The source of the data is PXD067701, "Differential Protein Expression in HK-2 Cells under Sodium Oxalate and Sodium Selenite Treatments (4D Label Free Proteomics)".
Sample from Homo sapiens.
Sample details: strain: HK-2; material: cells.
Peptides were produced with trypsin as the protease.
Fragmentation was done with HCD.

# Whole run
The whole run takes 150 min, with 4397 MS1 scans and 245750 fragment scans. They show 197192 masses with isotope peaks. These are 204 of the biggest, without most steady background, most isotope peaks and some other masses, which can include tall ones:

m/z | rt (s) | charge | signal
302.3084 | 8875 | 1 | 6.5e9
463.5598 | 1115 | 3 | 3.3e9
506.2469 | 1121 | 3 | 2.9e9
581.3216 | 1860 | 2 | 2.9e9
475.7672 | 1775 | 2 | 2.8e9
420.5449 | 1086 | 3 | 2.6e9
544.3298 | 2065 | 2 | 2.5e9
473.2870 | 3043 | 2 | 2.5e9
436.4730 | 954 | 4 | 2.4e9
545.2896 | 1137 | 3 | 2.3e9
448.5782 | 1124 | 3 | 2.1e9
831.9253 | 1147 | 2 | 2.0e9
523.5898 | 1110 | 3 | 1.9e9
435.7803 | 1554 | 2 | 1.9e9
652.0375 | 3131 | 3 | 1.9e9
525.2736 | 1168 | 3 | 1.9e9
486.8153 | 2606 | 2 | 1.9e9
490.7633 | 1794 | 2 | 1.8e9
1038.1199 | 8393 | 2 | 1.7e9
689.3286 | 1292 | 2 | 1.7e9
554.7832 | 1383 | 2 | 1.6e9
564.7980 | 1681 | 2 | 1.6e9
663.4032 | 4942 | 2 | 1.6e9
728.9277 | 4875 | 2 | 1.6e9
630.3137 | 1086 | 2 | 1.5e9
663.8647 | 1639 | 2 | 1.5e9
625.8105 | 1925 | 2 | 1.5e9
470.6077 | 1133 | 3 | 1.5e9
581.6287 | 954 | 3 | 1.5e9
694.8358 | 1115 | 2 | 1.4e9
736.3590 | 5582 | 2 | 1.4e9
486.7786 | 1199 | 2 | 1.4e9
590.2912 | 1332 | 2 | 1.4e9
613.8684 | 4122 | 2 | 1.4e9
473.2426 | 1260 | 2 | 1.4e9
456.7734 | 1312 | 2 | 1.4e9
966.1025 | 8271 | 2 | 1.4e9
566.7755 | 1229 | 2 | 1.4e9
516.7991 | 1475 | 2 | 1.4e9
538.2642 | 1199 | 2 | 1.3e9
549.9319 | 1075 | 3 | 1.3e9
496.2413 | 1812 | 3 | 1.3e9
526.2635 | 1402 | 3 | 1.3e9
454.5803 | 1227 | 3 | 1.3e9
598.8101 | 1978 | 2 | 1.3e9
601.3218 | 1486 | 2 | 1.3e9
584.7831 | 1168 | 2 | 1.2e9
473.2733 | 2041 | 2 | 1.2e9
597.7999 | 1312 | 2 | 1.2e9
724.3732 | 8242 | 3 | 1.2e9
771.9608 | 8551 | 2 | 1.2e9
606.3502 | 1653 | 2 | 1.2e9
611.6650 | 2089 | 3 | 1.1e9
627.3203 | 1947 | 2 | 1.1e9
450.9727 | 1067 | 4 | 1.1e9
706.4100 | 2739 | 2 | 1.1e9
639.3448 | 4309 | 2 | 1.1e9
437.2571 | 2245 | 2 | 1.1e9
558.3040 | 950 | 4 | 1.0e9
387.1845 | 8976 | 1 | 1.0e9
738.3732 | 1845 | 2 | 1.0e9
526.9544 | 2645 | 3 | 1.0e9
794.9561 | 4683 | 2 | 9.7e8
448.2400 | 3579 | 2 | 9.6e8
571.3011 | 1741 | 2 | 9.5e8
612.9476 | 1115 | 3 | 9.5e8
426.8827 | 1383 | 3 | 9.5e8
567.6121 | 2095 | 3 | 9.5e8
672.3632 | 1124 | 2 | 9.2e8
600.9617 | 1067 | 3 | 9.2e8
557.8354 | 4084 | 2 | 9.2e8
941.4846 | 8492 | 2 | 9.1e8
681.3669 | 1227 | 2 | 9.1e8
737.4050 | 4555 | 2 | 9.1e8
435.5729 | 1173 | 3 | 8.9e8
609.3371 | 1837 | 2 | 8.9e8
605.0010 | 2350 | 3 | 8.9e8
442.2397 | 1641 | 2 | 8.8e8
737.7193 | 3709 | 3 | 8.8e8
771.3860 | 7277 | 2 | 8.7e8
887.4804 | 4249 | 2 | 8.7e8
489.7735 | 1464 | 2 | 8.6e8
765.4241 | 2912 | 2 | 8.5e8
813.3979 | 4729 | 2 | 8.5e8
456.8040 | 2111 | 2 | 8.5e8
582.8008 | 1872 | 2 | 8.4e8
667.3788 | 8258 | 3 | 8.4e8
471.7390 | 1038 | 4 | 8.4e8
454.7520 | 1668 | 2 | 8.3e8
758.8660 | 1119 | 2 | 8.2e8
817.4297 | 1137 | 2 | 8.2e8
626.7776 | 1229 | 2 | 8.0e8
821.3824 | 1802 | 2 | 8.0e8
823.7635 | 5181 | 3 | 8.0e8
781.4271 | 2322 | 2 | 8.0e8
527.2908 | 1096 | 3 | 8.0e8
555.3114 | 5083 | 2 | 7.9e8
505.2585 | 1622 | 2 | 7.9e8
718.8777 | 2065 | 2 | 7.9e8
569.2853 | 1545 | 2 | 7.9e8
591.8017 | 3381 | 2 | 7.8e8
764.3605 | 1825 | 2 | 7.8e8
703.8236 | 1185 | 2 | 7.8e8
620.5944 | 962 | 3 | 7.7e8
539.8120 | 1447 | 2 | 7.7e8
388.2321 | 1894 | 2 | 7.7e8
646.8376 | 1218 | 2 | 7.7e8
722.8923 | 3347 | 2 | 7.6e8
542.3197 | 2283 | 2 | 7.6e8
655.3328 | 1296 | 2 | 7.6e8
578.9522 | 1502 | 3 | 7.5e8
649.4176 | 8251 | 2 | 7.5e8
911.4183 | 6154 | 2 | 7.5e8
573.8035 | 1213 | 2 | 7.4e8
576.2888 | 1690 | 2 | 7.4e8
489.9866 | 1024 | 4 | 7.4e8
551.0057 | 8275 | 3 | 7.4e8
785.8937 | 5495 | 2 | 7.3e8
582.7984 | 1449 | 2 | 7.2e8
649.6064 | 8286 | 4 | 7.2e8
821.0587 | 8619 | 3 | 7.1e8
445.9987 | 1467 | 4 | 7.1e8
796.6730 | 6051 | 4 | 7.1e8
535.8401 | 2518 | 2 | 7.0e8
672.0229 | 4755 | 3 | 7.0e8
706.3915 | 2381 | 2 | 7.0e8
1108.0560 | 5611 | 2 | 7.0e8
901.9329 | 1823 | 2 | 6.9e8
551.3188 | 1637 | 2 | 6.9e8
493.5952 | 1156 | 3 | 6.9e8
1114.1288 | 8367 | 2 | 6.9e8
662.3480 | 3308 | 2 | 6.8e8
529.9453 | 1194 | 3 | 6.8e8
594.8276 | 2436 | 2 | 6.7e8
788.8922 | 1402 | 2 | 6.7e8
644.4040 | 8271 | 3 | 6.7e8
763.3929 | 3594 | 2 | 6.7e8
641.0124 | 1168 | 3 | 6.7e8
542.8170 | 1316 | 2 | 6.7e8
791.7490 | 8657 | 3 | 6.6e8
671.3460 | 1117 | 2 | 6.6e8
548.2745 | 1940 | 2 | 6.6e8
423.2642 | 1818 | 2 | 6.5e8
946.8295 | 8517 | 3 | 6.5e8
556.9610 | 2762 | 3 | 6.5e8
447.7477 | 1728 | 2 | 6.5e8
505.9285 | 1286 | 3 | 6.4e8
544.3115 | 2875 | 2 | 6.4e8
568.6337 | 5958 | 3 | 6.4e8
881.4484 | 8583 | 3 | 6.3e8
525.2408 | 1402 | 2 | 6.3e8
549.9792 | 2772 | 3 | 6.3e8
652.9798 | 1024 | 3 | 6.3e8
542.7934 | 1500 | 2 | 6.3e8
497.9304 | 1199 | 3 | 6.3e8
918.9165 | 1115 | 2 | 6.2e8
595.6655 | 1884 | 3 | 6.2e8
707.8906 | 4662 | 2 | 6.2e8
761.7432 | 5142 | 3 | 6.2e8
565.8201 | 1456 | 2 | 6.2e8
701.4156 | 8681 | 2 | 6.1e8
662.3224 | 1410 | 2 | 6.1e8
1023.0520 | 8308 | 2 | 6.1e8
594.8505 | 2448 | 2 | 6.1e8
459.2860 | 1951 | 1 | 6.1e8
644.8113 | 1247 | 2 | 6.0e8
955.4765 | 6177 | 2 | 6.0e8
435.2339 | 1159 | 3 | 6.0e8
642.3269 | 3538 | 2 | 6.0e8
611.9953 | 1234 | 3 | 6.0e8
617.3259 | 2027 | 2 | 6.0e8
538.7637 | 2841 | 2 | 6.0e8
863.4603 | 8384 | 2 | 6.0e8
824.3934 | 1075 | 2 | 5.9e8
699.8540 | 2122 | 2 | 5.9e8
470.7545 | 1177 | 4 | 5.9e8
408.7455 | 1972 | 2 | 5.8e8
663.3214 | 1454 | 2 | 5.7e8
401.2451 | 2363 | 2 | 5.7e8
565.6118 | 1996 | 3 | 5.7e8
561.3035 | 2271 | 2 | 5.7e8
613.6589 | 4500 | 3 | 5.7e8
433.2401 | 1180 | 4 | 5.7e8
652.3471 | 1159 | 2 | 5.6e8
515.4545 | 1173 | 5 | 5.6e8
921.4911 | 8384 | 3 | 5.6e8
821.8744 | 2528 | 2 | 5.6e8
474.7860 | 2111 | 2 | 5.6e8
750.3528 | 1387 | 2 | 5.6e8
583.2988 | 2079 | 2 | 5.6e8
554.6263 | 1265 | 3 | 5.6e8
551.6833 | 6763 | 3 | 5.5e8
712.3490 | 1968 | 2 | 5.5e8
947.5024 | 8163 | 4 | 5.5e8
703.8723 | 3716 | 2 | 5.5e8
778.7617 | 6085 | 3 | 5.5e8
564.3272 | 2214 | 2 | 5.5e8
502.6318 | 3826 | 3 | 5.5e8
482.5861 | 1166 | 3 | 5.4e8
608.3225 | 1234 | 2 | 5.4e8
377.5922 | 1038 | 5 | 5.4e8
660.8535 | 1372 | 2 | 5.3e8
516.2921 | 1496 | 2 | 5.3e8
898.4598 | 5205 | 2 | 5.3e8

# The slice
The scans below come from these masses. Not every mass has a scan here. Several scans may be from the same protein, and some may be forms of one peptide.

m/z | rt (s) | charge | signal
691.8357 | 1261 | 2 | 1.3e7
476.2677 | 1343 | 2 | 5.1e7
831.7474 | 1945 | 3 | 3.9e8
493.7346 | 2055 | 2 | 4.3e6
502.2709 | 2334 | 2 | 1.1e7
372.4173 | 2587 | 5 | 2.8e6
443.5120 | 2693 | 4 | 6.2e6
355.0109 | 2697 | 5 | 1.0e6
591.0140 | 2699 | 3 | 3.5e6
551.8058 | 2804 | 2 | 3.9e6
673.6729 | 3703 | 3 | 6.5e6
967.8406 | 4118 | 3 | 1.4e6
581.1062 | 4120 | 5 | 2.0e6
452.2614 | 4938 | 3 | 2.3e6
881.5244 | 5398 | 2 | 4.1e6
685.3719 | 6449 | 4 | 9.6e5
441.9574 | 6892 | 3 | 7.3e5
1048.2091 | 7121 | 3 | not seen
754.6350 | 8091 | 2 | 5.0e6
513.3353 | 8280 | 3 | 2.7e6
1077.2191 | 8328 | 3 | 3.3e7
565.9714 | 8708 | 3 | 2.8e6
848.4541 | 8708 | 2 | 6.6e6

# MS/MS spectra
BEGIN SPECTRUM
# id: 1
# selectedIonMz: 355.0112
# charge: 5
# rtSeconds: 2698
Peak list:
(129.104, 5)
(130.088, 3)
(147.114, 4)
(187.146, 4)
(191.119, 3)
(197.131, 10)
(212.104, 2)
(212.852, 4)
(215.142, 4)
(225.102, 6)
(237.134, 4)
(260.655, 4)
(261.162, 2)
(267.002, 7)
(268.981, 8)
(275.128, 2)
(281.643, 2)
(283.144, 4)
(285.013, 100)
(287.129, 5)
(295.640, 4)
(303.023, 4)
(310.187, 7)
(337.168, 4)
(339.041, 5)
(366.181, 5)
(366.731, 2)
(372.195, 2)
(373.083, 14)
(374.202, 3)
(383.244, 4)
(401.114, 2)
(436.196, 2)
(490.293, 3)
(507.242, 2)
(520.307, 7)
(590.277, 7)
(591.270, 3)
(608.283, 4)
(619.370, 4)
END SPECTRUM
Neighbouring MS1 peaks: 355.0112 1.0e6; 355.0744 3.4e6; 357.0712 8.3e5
Peaks accounted for: 147.114 y1, 383.244 y3, 520.307 y4, 260.655 y4++, 619.370 y5, 310.187 y5++, 366.731 y6++, 129.104 y1-H2O, 130.088 y1-NH3, 372.195 b3-H2O, 215.142 a2
Call: ELFAQHIVTIVHHVK
Posterior probability: 90%

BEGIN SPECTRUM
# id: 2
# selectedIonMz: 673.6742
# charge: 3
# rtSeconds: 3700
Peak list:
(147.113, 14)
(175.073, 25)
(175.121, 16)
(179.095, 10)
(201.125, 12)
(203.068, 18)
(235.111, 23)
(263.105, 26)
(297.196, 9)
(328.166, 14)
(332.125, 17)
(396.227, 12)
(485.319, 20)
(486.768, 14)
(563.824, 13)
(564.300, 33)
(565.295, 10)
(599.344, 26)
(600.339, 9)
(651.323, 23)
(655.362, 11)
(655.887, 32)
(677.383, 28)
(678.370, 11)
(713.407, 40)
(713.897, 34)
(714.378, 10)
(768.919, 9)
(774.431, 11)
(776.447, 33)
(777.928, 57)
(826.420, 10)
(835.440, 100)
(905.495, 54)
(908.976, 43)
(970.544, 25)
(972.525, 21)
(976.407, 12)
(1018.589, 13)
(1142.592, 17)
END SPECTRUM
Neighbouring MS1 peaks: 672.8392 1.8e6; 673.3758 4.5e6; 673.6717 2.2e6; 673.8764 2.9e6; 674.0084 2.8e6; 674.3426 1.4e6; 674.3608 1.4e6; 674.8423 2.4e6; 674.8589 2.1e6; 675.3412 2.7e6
Peaks accounted for: 175.121 y1, 970.544 y9, 563.824 y10++, 599.344 y11++, 655.887 y12++, 713.407 y13++, 777.928 y14++, 835.440 y15++, 908.976 y16++, 203.068 b2, 768.919 y14-H2O++, 826.420 y15-H2O++, 332.125 b3-H2O, 175.073 a2, 235.111 int(SF), 263.105 int(FD)
Call: DSFDEDLARPSGLLAQER
Posterior probability: 99%

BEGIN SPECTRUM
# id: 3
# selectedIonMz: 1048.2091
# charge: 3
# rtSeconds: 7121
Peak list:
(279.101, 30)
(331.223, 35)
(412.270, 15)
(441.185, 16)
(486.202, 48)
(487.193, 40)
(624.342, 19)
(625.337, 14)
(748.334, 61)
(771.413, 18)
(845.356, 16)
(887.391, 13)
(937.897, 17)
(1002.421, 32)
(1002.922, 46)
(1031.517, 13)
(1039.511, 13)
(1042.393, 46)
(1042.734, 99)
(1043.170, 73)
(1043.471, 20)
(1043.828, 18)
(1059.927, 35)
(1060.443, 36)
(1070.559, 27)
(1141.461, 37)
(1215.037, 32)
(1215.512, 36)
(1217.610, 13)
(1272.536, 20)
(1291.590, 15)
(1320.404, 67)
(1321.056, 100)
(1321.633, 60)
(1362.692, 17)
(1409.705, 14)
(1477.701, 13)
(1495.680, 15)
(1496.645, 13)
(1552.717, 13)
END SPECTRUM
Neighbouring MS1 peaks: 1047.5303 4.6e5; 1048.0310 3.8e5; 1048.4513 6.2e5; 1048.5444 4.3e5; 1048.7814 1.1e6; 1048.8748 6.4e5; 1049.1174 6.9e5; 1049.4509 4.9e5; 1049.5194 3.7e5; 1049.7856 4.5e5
Peaks accounted for: 412.270 y3, 624.342 y5, 1070.559 y9, 1217.610 y10, 1552.717 y13, 771.413 b7, 1362.692 y11-H2O, 1477.701 y12-H2O
Call: VLLDAVC[Carbamidomethyl]NHLNLVEGDYFGLEFPDHKK
Posterior probability: 60%

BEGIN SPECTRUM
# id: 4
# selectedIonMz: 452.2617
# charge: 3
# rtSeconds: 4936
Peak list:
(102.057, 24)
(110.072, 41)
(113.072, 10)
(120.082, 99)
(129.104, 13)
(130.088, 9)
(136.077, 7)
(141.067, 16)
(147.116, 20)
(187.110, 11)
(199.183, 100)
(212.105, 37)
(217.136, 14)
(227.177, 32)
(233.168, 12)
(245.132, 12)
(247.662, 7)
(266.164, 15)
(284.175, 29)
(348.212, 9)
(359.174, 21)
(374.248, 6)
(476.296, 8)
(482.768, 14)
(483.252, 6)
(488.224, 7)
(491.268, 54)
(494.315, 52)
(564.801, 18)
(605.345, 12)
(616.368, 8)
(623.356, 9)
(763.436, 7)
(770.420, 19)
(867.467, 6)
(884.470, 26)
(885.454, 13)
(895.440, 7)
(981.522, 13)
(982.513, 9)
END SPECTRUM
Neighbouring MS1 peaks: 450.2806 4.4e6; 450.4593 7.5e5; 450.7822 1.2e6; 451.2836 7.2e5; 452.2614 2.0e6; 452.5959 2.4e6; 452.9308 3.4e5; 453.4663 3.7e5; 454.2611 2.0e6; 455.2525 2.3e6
Peaks accounted for: 147.116 y1, 284.175 y2, 494.315 y4, 247.662 y4++, 623.356 y5, 770.420 y6, 884.470 y7, 981.522 y8, 491.268 y8++, 564.801 y9++, 227.177 b2, 374.248 b3, 129.104 y1-H2O, 130.088 y1-NH3, 266.164 y2-H2O, 605.345 y5-H2O, 199.183 a2, 212.105 int(PN), 217.136 int(FP-CO), 245.132 int(FP), 359.174 int(FPN), 102.057 Imm-E, 110.072 Imm-H, 120.082 Imm-F
Call: LIFPNFEPLHK
Posterior probability: 99%

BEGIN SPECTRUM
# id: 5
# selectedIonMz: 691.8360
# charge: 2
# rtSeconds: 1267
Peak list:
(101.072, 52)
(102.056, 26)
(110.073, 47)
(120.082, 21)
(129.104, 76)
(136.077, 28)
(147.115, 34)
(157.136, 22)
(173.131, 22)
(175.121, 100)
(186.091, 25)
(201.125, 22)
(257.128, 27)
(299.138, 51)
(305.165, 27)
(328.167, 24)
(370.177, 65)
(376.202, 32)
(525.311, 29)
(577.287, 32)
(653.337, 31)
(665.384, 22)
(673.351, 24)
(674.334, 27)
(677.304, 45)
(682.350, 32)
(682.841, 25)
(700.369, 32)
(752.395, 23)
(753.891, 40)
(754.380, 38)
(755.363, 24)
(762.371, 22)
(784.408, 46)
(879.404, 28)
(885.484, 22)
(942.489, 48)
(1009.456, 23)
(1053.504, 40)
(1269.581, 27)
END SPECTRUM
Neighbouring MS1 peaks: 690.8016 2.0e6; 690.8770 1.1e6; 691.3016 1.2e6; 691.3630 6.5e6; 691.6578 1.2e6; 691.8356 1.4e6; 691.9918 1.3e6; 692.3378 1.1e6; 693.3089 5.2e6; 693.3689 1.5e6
Peaks accounted for: 175.121 y1, 653.337 y5, 752.395 y6, 1053.504 y9, 1269.581 y11, 201.125 b2, 173.131 a2, 682.841 p-H2O++, 102.056 Imm-E, 136.077 Imm-Y
Call: ISEGDEVEVYSR
Posterior probability: 99%

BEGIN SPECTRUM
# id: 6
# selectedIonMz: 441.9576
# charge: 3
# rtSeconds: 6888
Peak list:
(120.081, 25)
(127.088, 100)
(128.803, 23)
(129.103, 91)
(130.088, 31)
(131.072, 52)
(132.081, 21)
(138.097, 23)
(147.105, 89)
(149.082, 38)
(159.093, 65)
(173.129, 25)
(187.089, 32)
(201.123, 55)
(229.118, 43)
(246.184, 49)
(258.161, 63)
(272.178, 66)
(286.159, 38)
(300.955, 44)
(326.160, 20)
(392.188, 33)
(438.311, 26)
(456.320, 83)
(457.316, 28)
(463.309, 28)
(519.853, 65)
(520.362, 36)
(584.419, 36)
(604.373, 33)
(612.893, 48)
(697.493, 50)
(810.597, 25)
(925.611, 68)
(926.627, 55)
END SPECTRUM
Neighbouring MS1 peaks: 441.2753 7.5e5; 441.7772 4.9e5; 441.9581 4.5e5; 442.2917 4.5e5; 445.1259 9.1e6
Peaks accounted for: 246.184 y2, 456.320 y4, 584.419 y5, 697.493 y6, 810.597 y7, 925.611 y8, 463.309 y8++, 519.853 y9++, 612.893 y10++, 286.159 b2, 129.103 y1-H2O, 130.088 y1-NH3, 438.311 y4-H2O, 604.373 y10-NH3++, 258.161 a2, 201.123 int(LD-CO), 229.118 int(LD), 159.093 Imm-W
Call: VWLDLLKPIVK
Posterior probability: 99%

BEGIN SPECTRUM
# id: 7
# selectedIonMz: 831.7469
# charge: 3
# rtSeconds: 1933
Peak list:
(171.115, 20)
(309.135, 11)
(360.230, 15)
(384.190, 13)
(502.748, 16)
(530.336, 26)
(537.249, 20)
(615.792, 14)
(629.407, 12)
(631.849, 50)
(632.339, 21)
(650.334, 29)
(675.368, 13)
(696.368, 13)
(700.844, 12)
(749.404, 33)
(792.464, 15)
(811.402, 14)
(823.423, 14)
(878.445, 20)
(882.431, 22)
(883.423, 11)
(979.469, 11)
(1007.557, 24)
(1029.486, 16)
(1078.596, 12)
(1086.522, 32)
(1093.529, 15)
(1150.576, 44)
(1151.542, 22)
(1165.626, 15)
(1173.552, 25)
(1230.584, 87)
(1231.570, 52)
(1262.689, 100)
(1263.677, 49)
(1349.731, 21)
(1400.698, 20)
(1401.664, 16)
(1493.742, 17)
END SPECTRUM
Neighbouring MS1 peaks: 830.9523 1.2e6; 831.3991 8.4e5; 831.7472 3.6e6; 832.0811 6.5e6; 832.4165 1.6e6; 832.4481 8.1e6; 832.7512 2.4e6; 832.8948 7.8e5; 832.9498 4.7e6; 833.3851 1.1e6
Peaks accounted for: no ion series assigned
Call: no confident match

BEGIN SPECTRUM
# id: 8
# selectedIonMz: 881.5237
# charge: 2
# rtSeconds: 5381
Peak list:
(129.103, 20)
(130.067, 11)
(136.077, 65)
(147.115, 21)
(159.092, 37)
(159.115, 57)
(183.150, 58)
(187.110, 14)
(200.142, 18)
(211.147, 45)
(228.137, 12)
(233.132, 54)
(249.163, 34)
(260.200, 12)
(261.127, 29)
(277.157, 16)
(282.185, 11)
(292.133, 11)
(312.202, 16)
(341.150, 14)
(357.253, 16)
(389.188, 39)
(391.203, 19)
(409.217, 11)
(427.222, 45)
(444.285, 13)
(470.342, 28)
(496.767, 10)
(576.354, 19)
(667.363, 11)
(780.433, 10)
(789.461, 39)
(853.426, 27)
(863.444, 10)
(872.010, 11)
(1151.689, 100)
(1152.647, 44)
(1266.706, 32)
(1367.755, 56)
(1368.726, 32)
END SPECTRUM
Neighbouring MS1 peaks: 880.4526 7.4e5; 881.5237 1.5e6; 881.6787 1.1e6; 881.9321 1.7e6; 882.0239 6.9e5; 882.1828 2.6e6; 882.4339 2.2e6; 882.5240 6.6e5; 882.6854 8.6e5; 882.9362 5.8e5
Peaks accounted for: 147.115 y1, 260.200 y2, 357.253 y3, 444.285 y4, 1151.689 y10, 576.354 y10++, 1266.706 y11, 1367.755 y12, 789.461 y14++, 282.185 b3, 129.103 y1-H2O, 780.433 y14-H2O++, 341.150 int(DPQ), 427.222 int(PITD)
Call: LAPITDPQQLQLSPLK
Posterior probability: 99%

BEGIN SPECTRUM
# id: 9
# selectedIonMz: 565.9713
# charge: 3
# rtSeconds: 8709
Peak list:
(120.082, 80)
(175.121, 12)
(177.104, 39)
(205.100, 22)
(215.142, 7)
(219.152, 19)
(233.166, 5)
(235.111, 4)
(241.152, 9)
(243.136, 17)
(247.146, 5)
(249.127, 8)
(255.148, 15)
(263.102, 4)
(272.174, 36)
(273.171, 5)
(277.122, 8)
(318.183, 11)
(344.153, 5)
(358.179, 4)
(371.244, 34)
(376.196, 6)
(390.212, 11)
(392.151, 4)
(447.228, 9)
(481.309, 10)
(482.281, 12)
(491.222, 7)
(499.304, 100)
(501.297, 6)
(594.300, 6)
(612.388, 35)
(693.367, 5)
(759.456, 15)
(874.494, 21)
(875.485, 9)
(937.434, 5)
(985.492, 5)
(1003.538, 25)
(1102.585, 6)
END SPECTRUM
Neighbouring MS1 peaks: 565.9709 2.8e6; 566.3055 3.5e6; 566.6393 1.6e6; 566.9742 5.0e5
Peaks accounted for: 175.121 y1, 272.174 y2, 371.244 y3, 499.304 y4, 612.388 y5, 759.456 y6, 874.494 y7, 1003.538 y8, 1102.585 y9, 205.100 b2, 318.183 b3, 447.228 b4, 594.300 b5, 693.367 b6, 937.434 b8, 255.148 y2-NH3, 482.281 y4-NH3, 177.104 a2, 215.142 int(LE-CO), 219.152 int(FV-CO), 243.136 int(LE), 247.146 int(FV), 249.127 int(EF-CO), 277.122 int(EF), 392.151 int(EDF), 491.222 int(FVED), 120.082 Imm-F
Call: GFLEFVEDFIQVPR
Posterior probability: 99%

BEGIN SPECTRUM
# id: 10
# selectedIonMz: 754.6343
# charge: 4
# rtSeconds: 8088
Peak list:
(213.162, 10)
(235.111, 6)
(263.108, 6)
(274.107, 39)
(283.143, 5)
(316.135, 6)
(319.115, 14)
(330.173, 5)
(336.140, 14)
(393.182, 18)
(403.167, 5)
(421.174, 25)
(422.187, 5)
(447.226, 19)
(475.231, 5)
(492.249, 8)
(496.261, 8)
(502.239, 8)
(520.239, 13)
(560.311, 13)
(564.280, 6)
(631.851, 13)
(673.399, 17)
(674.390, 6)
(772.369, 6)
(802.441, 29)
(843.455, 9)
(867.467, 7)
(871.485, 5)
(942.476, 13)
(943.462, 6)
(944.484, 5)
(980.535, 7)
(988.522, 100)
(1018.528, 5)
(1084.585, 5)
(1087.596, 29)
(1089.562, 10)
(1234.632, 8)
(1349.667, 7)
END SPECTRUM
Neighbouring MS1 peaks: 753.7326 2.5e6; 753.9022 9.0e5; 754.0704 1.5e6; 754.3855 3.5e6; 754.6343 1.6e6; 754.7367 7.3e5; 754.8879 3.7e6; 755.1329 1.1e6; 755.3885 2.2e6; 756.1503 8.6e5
Peaks accounted for: 496.261 y4, 772.369 y6, 942.476 y8, 213.162 b2
Call: VLLDAVC[Carbamidomethyl]NHLNLVEGDYFGLEFPDHK with an M+1 precursor
Posterior probability: 30%

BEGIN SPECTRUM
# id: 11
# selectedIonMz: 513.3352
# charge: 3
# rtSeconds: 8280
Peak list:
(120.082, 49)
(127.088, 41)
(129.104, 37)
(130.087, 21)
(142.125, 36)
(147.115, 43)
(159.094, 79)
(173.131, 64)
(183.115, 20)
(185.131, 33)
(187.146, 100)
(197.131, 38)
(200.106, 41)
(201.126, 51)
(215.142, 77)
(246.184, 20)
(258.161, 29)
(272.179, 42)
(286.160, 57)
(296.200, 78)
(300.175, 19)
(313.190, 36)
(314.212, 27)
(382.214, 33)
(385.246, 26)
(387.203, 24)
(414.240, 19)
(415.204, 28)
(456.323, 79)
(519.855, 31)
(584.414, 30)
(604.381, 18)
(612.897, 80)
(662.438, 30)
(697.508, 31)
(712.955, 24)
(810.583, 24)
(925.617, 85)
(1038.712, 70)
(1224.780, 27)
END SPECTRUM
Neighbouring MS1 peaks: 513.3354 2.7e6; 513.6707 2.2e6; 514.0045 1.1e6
Against scan 6, the neutral mass is about 214.13 Da heavier. The peaks in common include that scan's y2, y4, y5, y6, y7, y8, y9++ and y10++.
Peaks accounted for: 147.115 y1, 246.184 y2, 456.323 y4, 584.414 y5, 697.508 y6, 810.583 y7, 925.617 y8, 1038.712 y9, 519.855 y9++, 1224.780 y10, 612.897 y10++, 662.438 y11++, 712.955 y12++, 215.142 b2, 314.212 b3, 129.104 y1-H2O, 130.087 y1-NH3, 604.381 y10-NH3++, 197.131 b2-H2O, 296.200 b3-H2O, 187.146 a2, 173.131 int(TV-CO), 183.115 int(TV-H2O), 201.126 int(TV), 258.161 int(VW-CO), 272.179 int(WL-CO), 286.160 int(VW), 300.175 int(WL), 415.204 int(WLD), 159.094 Imm-W
Call: ITVWLDLLKPIVK
Posterior probability: 99%

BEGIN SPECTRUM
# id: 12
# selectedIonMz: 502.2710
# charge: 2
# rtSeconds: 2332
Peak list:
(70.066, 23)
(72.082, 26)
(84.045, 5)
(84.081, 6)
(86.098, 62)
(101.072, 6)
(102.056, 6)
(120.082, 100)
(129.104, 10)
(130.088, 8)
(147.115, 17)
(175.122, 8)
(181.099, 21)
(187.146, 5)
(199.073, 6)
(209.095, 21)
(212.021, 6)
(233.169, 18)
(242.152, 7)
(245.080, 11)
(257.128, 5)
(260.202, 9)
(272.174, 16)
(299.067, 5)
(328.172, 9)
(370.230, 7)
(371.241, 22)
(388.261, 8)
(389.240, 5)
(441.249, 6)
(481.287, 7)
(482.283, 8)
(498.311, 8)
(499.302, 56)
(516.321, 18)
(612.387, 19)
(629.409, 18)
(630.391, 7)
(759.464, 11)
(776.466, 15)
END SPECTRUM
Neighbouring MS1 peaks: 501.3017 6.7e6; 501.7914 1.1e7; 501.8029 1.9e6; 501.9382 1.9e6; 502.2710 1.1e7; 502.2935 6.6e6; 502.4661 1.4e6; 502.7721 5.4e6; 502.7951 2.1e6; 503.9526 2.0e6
Relative to scan 9, this peptide measures about 692.36 Da lighter. The peaks in common include that scan's y1, y2, y3, y4, y5 and y6.
Peaks accounted for: 175.122 y1, 272.174 y2, 371.241 y3, 499.302 y4, 612.387 y5, 759.464 y6, 245.080 b2, 482.283 y4-NH3, 102.056 a1, 242.152 int(IQ), 70.066 Imm-P, 72.082 Imm-V, 84.045 Imm-E-H2O, 86.098 Imm-L/I, 101.072 Imm-Q, 120.082 Imm-F
Call: EDFIQVPR
Posterior probability: 99%

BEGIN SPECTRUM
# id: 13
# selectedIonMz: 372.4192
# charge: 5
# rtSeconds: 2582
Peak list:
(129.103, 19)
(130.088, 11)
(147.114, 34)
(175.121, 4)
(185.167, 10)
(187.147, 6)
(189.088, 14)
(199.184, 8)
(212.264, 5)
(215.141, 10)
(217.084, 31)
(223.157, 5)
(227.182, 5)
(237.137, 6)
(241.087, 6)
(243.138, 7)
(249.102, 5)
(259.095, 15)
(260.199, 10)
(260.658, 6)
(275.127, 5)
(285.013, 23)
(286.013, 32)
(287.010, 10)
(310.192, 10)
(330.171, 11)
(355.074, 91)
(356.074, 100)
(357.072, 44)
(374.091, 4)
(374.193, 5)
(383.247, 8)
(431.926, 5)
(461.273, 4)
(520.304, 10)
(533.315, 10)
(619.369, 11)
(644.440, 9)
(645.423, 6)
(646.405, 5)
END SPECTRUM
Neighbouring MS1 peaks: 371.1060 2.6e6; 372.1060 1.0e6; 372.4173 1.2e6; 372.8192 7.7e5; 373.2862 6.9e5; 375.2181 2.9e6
Against scan 1, this peptide measures about 87.04 Da heavier. The peaks in common include scan 1's y1, y3, y4, y4++, y5 and y5++.
Peaks accounted for: 147.114 y1, 383.247 y3, 520.304 y4, 260.658 y4++, 619.369 y5, 310.192 y5++, 461.273 y12+++, 217.084 b2, 330.171 b3, 129.103 y1-H2O, 130.088 y1-NH3, 189.088 a2
Call: SELFAQHIVTIVHHVK
Posterior probability: 80%

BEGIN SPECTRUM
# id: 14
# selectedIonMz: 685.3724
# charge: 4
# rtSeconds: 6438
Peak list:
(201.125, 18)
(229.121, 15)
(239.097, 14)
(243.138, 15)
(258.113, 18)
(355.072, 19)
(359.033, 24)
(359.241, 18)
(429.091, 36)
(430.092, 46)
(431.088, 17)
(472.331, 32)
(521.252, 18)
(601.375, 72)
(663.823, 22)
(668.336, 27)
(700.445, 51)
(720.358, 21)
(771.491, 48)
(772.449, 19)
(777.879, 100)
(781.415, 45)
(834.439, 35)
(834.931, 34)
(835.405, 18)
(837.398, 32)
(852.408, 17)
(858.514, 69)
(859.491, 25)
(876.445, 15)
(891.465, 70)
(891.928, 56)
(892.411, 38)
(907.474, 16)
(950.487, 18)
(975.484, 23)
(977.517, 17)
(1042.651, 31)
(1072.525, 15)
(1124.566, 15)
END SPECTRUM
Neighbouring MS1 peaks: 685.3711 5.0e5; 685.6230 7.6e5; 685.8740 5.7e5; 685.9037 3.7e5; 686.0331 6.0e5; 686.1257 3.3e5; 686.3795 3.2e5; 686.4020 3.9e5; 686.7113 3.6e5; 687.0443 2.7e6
Peaks accounted for: 359.241 y3, 472.331 y4, 601.375 y5, 700.445 y6, 858.514 y8, 663.823 b11++, 720.358 b12++, 777.879 b13++, 975.484 b17-H2O++
Call: IGYFSQHHVEQLDLNVSAVELLAR
Posterior probability: 90%

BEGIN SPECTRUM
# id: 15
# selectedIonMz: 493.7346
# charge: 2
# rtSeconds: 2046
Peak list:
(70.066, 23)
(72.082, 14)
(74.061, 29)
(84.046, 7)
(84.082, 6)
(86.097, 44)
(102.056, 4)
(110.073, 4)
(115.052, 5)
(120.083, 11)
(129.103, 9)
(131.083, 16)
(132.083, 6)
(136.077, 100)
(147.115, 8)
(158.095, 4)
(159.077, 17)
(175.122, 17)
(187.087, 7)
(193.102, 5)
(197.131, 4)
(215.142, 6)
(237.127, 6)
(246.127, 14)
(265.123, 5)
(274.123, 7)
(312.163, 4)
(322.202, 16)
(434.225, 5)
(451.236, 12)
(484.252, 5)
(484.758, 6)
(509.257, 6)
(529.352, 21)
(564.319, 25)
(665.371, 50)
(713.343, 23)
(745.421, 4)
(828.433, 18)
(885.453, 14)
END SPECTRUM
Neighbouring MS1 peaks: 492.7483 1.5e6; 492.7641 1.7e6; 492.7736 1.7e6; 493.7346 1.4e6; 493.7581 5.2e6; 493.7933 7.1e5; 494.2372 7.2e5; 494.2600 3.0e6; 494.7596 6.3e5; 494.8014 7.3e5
Peaks accounted for: no ion series assigned
Call: no confident match

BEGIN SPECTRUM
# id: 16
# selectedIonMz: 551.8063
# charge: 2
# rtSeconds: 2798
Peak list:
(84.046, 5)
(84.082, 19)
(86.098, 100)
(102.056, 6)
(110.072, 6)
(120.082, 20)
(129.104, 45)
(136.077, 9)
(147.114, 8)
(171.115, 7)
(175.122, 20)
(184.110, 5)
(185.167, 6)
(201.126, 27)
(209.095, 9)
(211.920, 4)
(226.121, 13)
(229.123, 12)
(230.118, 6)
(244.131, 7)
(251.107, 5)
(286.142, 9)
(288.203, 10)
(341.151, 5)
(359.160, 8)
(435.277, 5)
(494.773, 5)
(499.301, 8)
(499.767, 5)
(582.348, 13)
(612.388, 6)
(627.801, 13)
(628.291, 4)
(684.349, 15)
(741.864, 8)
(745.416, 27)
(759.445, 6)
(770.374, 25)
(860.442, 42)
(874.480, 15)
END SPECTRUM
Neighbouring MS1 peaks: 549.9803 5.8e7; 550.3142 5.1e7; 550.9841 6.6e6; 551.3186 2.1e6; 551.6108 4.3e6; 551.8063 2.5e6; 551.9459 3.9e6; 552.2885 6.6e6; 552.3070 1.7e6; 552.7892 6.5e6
Relative to scan 12, this peptide measures about 99.07 Da heavier. The peaks in common include scan 12's y1, y4 and y5.
Peaks accounted for: 175.122 y1, 499.301 y4, 612.388 y5, 759.445 y6, 874.480 y7, 201.126 a2, 84.046 Imm-E-H2O, 86.098 Imm-L/I, 102.056 Imm-E, 120.082 Imm-F
Call: VEDFIQVPR
Posterior probability: 90%

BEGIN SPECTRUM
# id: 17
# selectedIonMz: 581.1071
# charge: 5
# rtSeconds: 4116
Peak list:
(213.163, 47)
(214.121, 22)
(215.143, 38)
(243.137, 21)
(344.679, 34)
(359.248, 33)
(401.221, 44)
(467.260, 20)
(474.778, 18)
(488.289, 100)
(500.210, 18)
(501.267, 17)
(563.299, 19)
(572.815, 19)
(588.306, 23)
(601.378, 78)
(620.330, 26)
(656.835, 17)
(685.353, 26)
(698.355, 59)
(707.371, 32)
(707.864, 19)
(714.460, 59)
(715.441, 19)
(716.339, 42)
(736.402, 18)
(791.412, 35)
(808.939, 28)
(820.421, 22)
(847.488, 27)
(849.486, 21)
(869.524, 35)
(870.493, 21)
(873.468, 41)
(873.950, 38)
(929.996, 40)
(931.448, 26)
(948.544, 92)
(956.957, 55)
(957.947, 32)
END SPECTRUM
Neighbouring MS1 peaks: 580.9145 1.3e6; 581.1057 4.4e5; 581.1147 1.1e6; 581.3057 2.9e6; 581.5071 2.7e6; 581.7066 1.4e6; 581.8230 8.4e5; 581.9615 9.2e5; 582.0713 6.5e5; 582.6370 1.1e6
Peaks accounted for: 359.248 y3, 488.289 y4, 601.378 y5, 714.460 y6, 213.163 b2, 656.835 b11++, 707.371 b12++, 791.412 b14++, 956.957 b17++, 698.355 b12-H2O++
Call: IVEFHHNHIGQTPAESDFQLLEIAR
Posterior probability: 90%

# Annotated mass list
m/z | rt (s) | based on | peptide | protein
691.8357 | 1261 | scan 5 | ISEGDEVEVYSR | FXR1
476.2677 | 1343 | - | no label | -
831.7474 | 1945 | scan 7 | no label | -
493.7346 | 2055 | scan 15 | no label | -
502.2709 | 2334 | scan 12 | EDFIQVPR | FXR1
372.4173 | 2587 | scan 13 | SELFAQHIVTIVHHVK (uncertain) | THRAP3, if the peptide is right
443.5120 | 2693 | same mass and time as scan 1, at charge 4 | ELFAQHIVTIVHHVK | THRAP3
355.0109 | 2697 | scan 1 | ELFAQHIVTIVHHVK | THRAP3
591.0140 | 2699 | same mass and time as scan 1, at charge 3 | ELFAQHIVTIVHHVK | THRAP3
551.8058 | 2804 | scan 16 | VEDFIQVPR | FXR1
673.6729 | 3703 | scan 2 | DSFDEDLARPSGLLAQER | THRAP3
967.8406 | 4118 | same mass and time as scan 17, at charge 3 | IVEFHHNHIGQTPAESDFQLLEIAR | FARP1
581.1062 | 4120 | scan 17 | IVEFHHNHIGQTPAESDFQLLEIAR | FARP1
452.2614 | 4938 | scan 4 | LIFPNFEPLHK | FARP1
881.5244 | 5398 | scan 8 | LAPITDPQQLQLSPLK | RRM2
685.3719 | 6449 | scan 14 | IGYFSQHHVEQLDLNVSAVELLAR | ABCF3
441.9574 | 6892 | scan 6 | VWLDLLKPIVK | FARP1
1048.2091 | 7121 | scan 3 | VLLDAVC[Carbamidomethyl]NHLNLVEGDYFGLEFPDHKK (uncertain) | FARP1, if the peptide is right
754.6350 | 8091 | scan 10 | VLLDAVC[Carbamidomethyl]NHLNLVEGDYFGLEFPDHK with an M+1 precursor (only a guess) | FARP1, if the peptide is right
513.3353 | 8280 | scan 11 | ITVWLDLLKPIVK | FARP1
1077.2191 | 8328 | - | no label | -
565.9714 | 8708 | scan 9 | GFLEFVEDFIQVPR | FXR1
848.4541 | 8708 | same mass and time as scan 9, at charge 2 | GFLEFVEDFIQVPR | FXR1

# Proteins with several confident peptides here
- Scans 1 and 2: 2 peptides of Thyroid hormone receptor-associated protein 3 (THRAP3, Q9Y2W1). These scans cover residues 574-591 and 625-639 of its 955 residues. Scan 13 may belong here too.
- Scans 4, 6, 11 and 17: 4 peptides of FERM, ARHGEF and pleckstrin domain-containing protein 1 (FARP1, Q9Y4F1). These scans cover residues 91-103, 196-220 and 583-593 of its 1045 residues. Scans 3 and 10 may belong here too.
- Scans 5, 9, 12 and 16: 4 peptides of RNA-binding protein FXR1 (FXR1, P51114). These scans cover residues 59-70 and 277-290 of its 621 residues.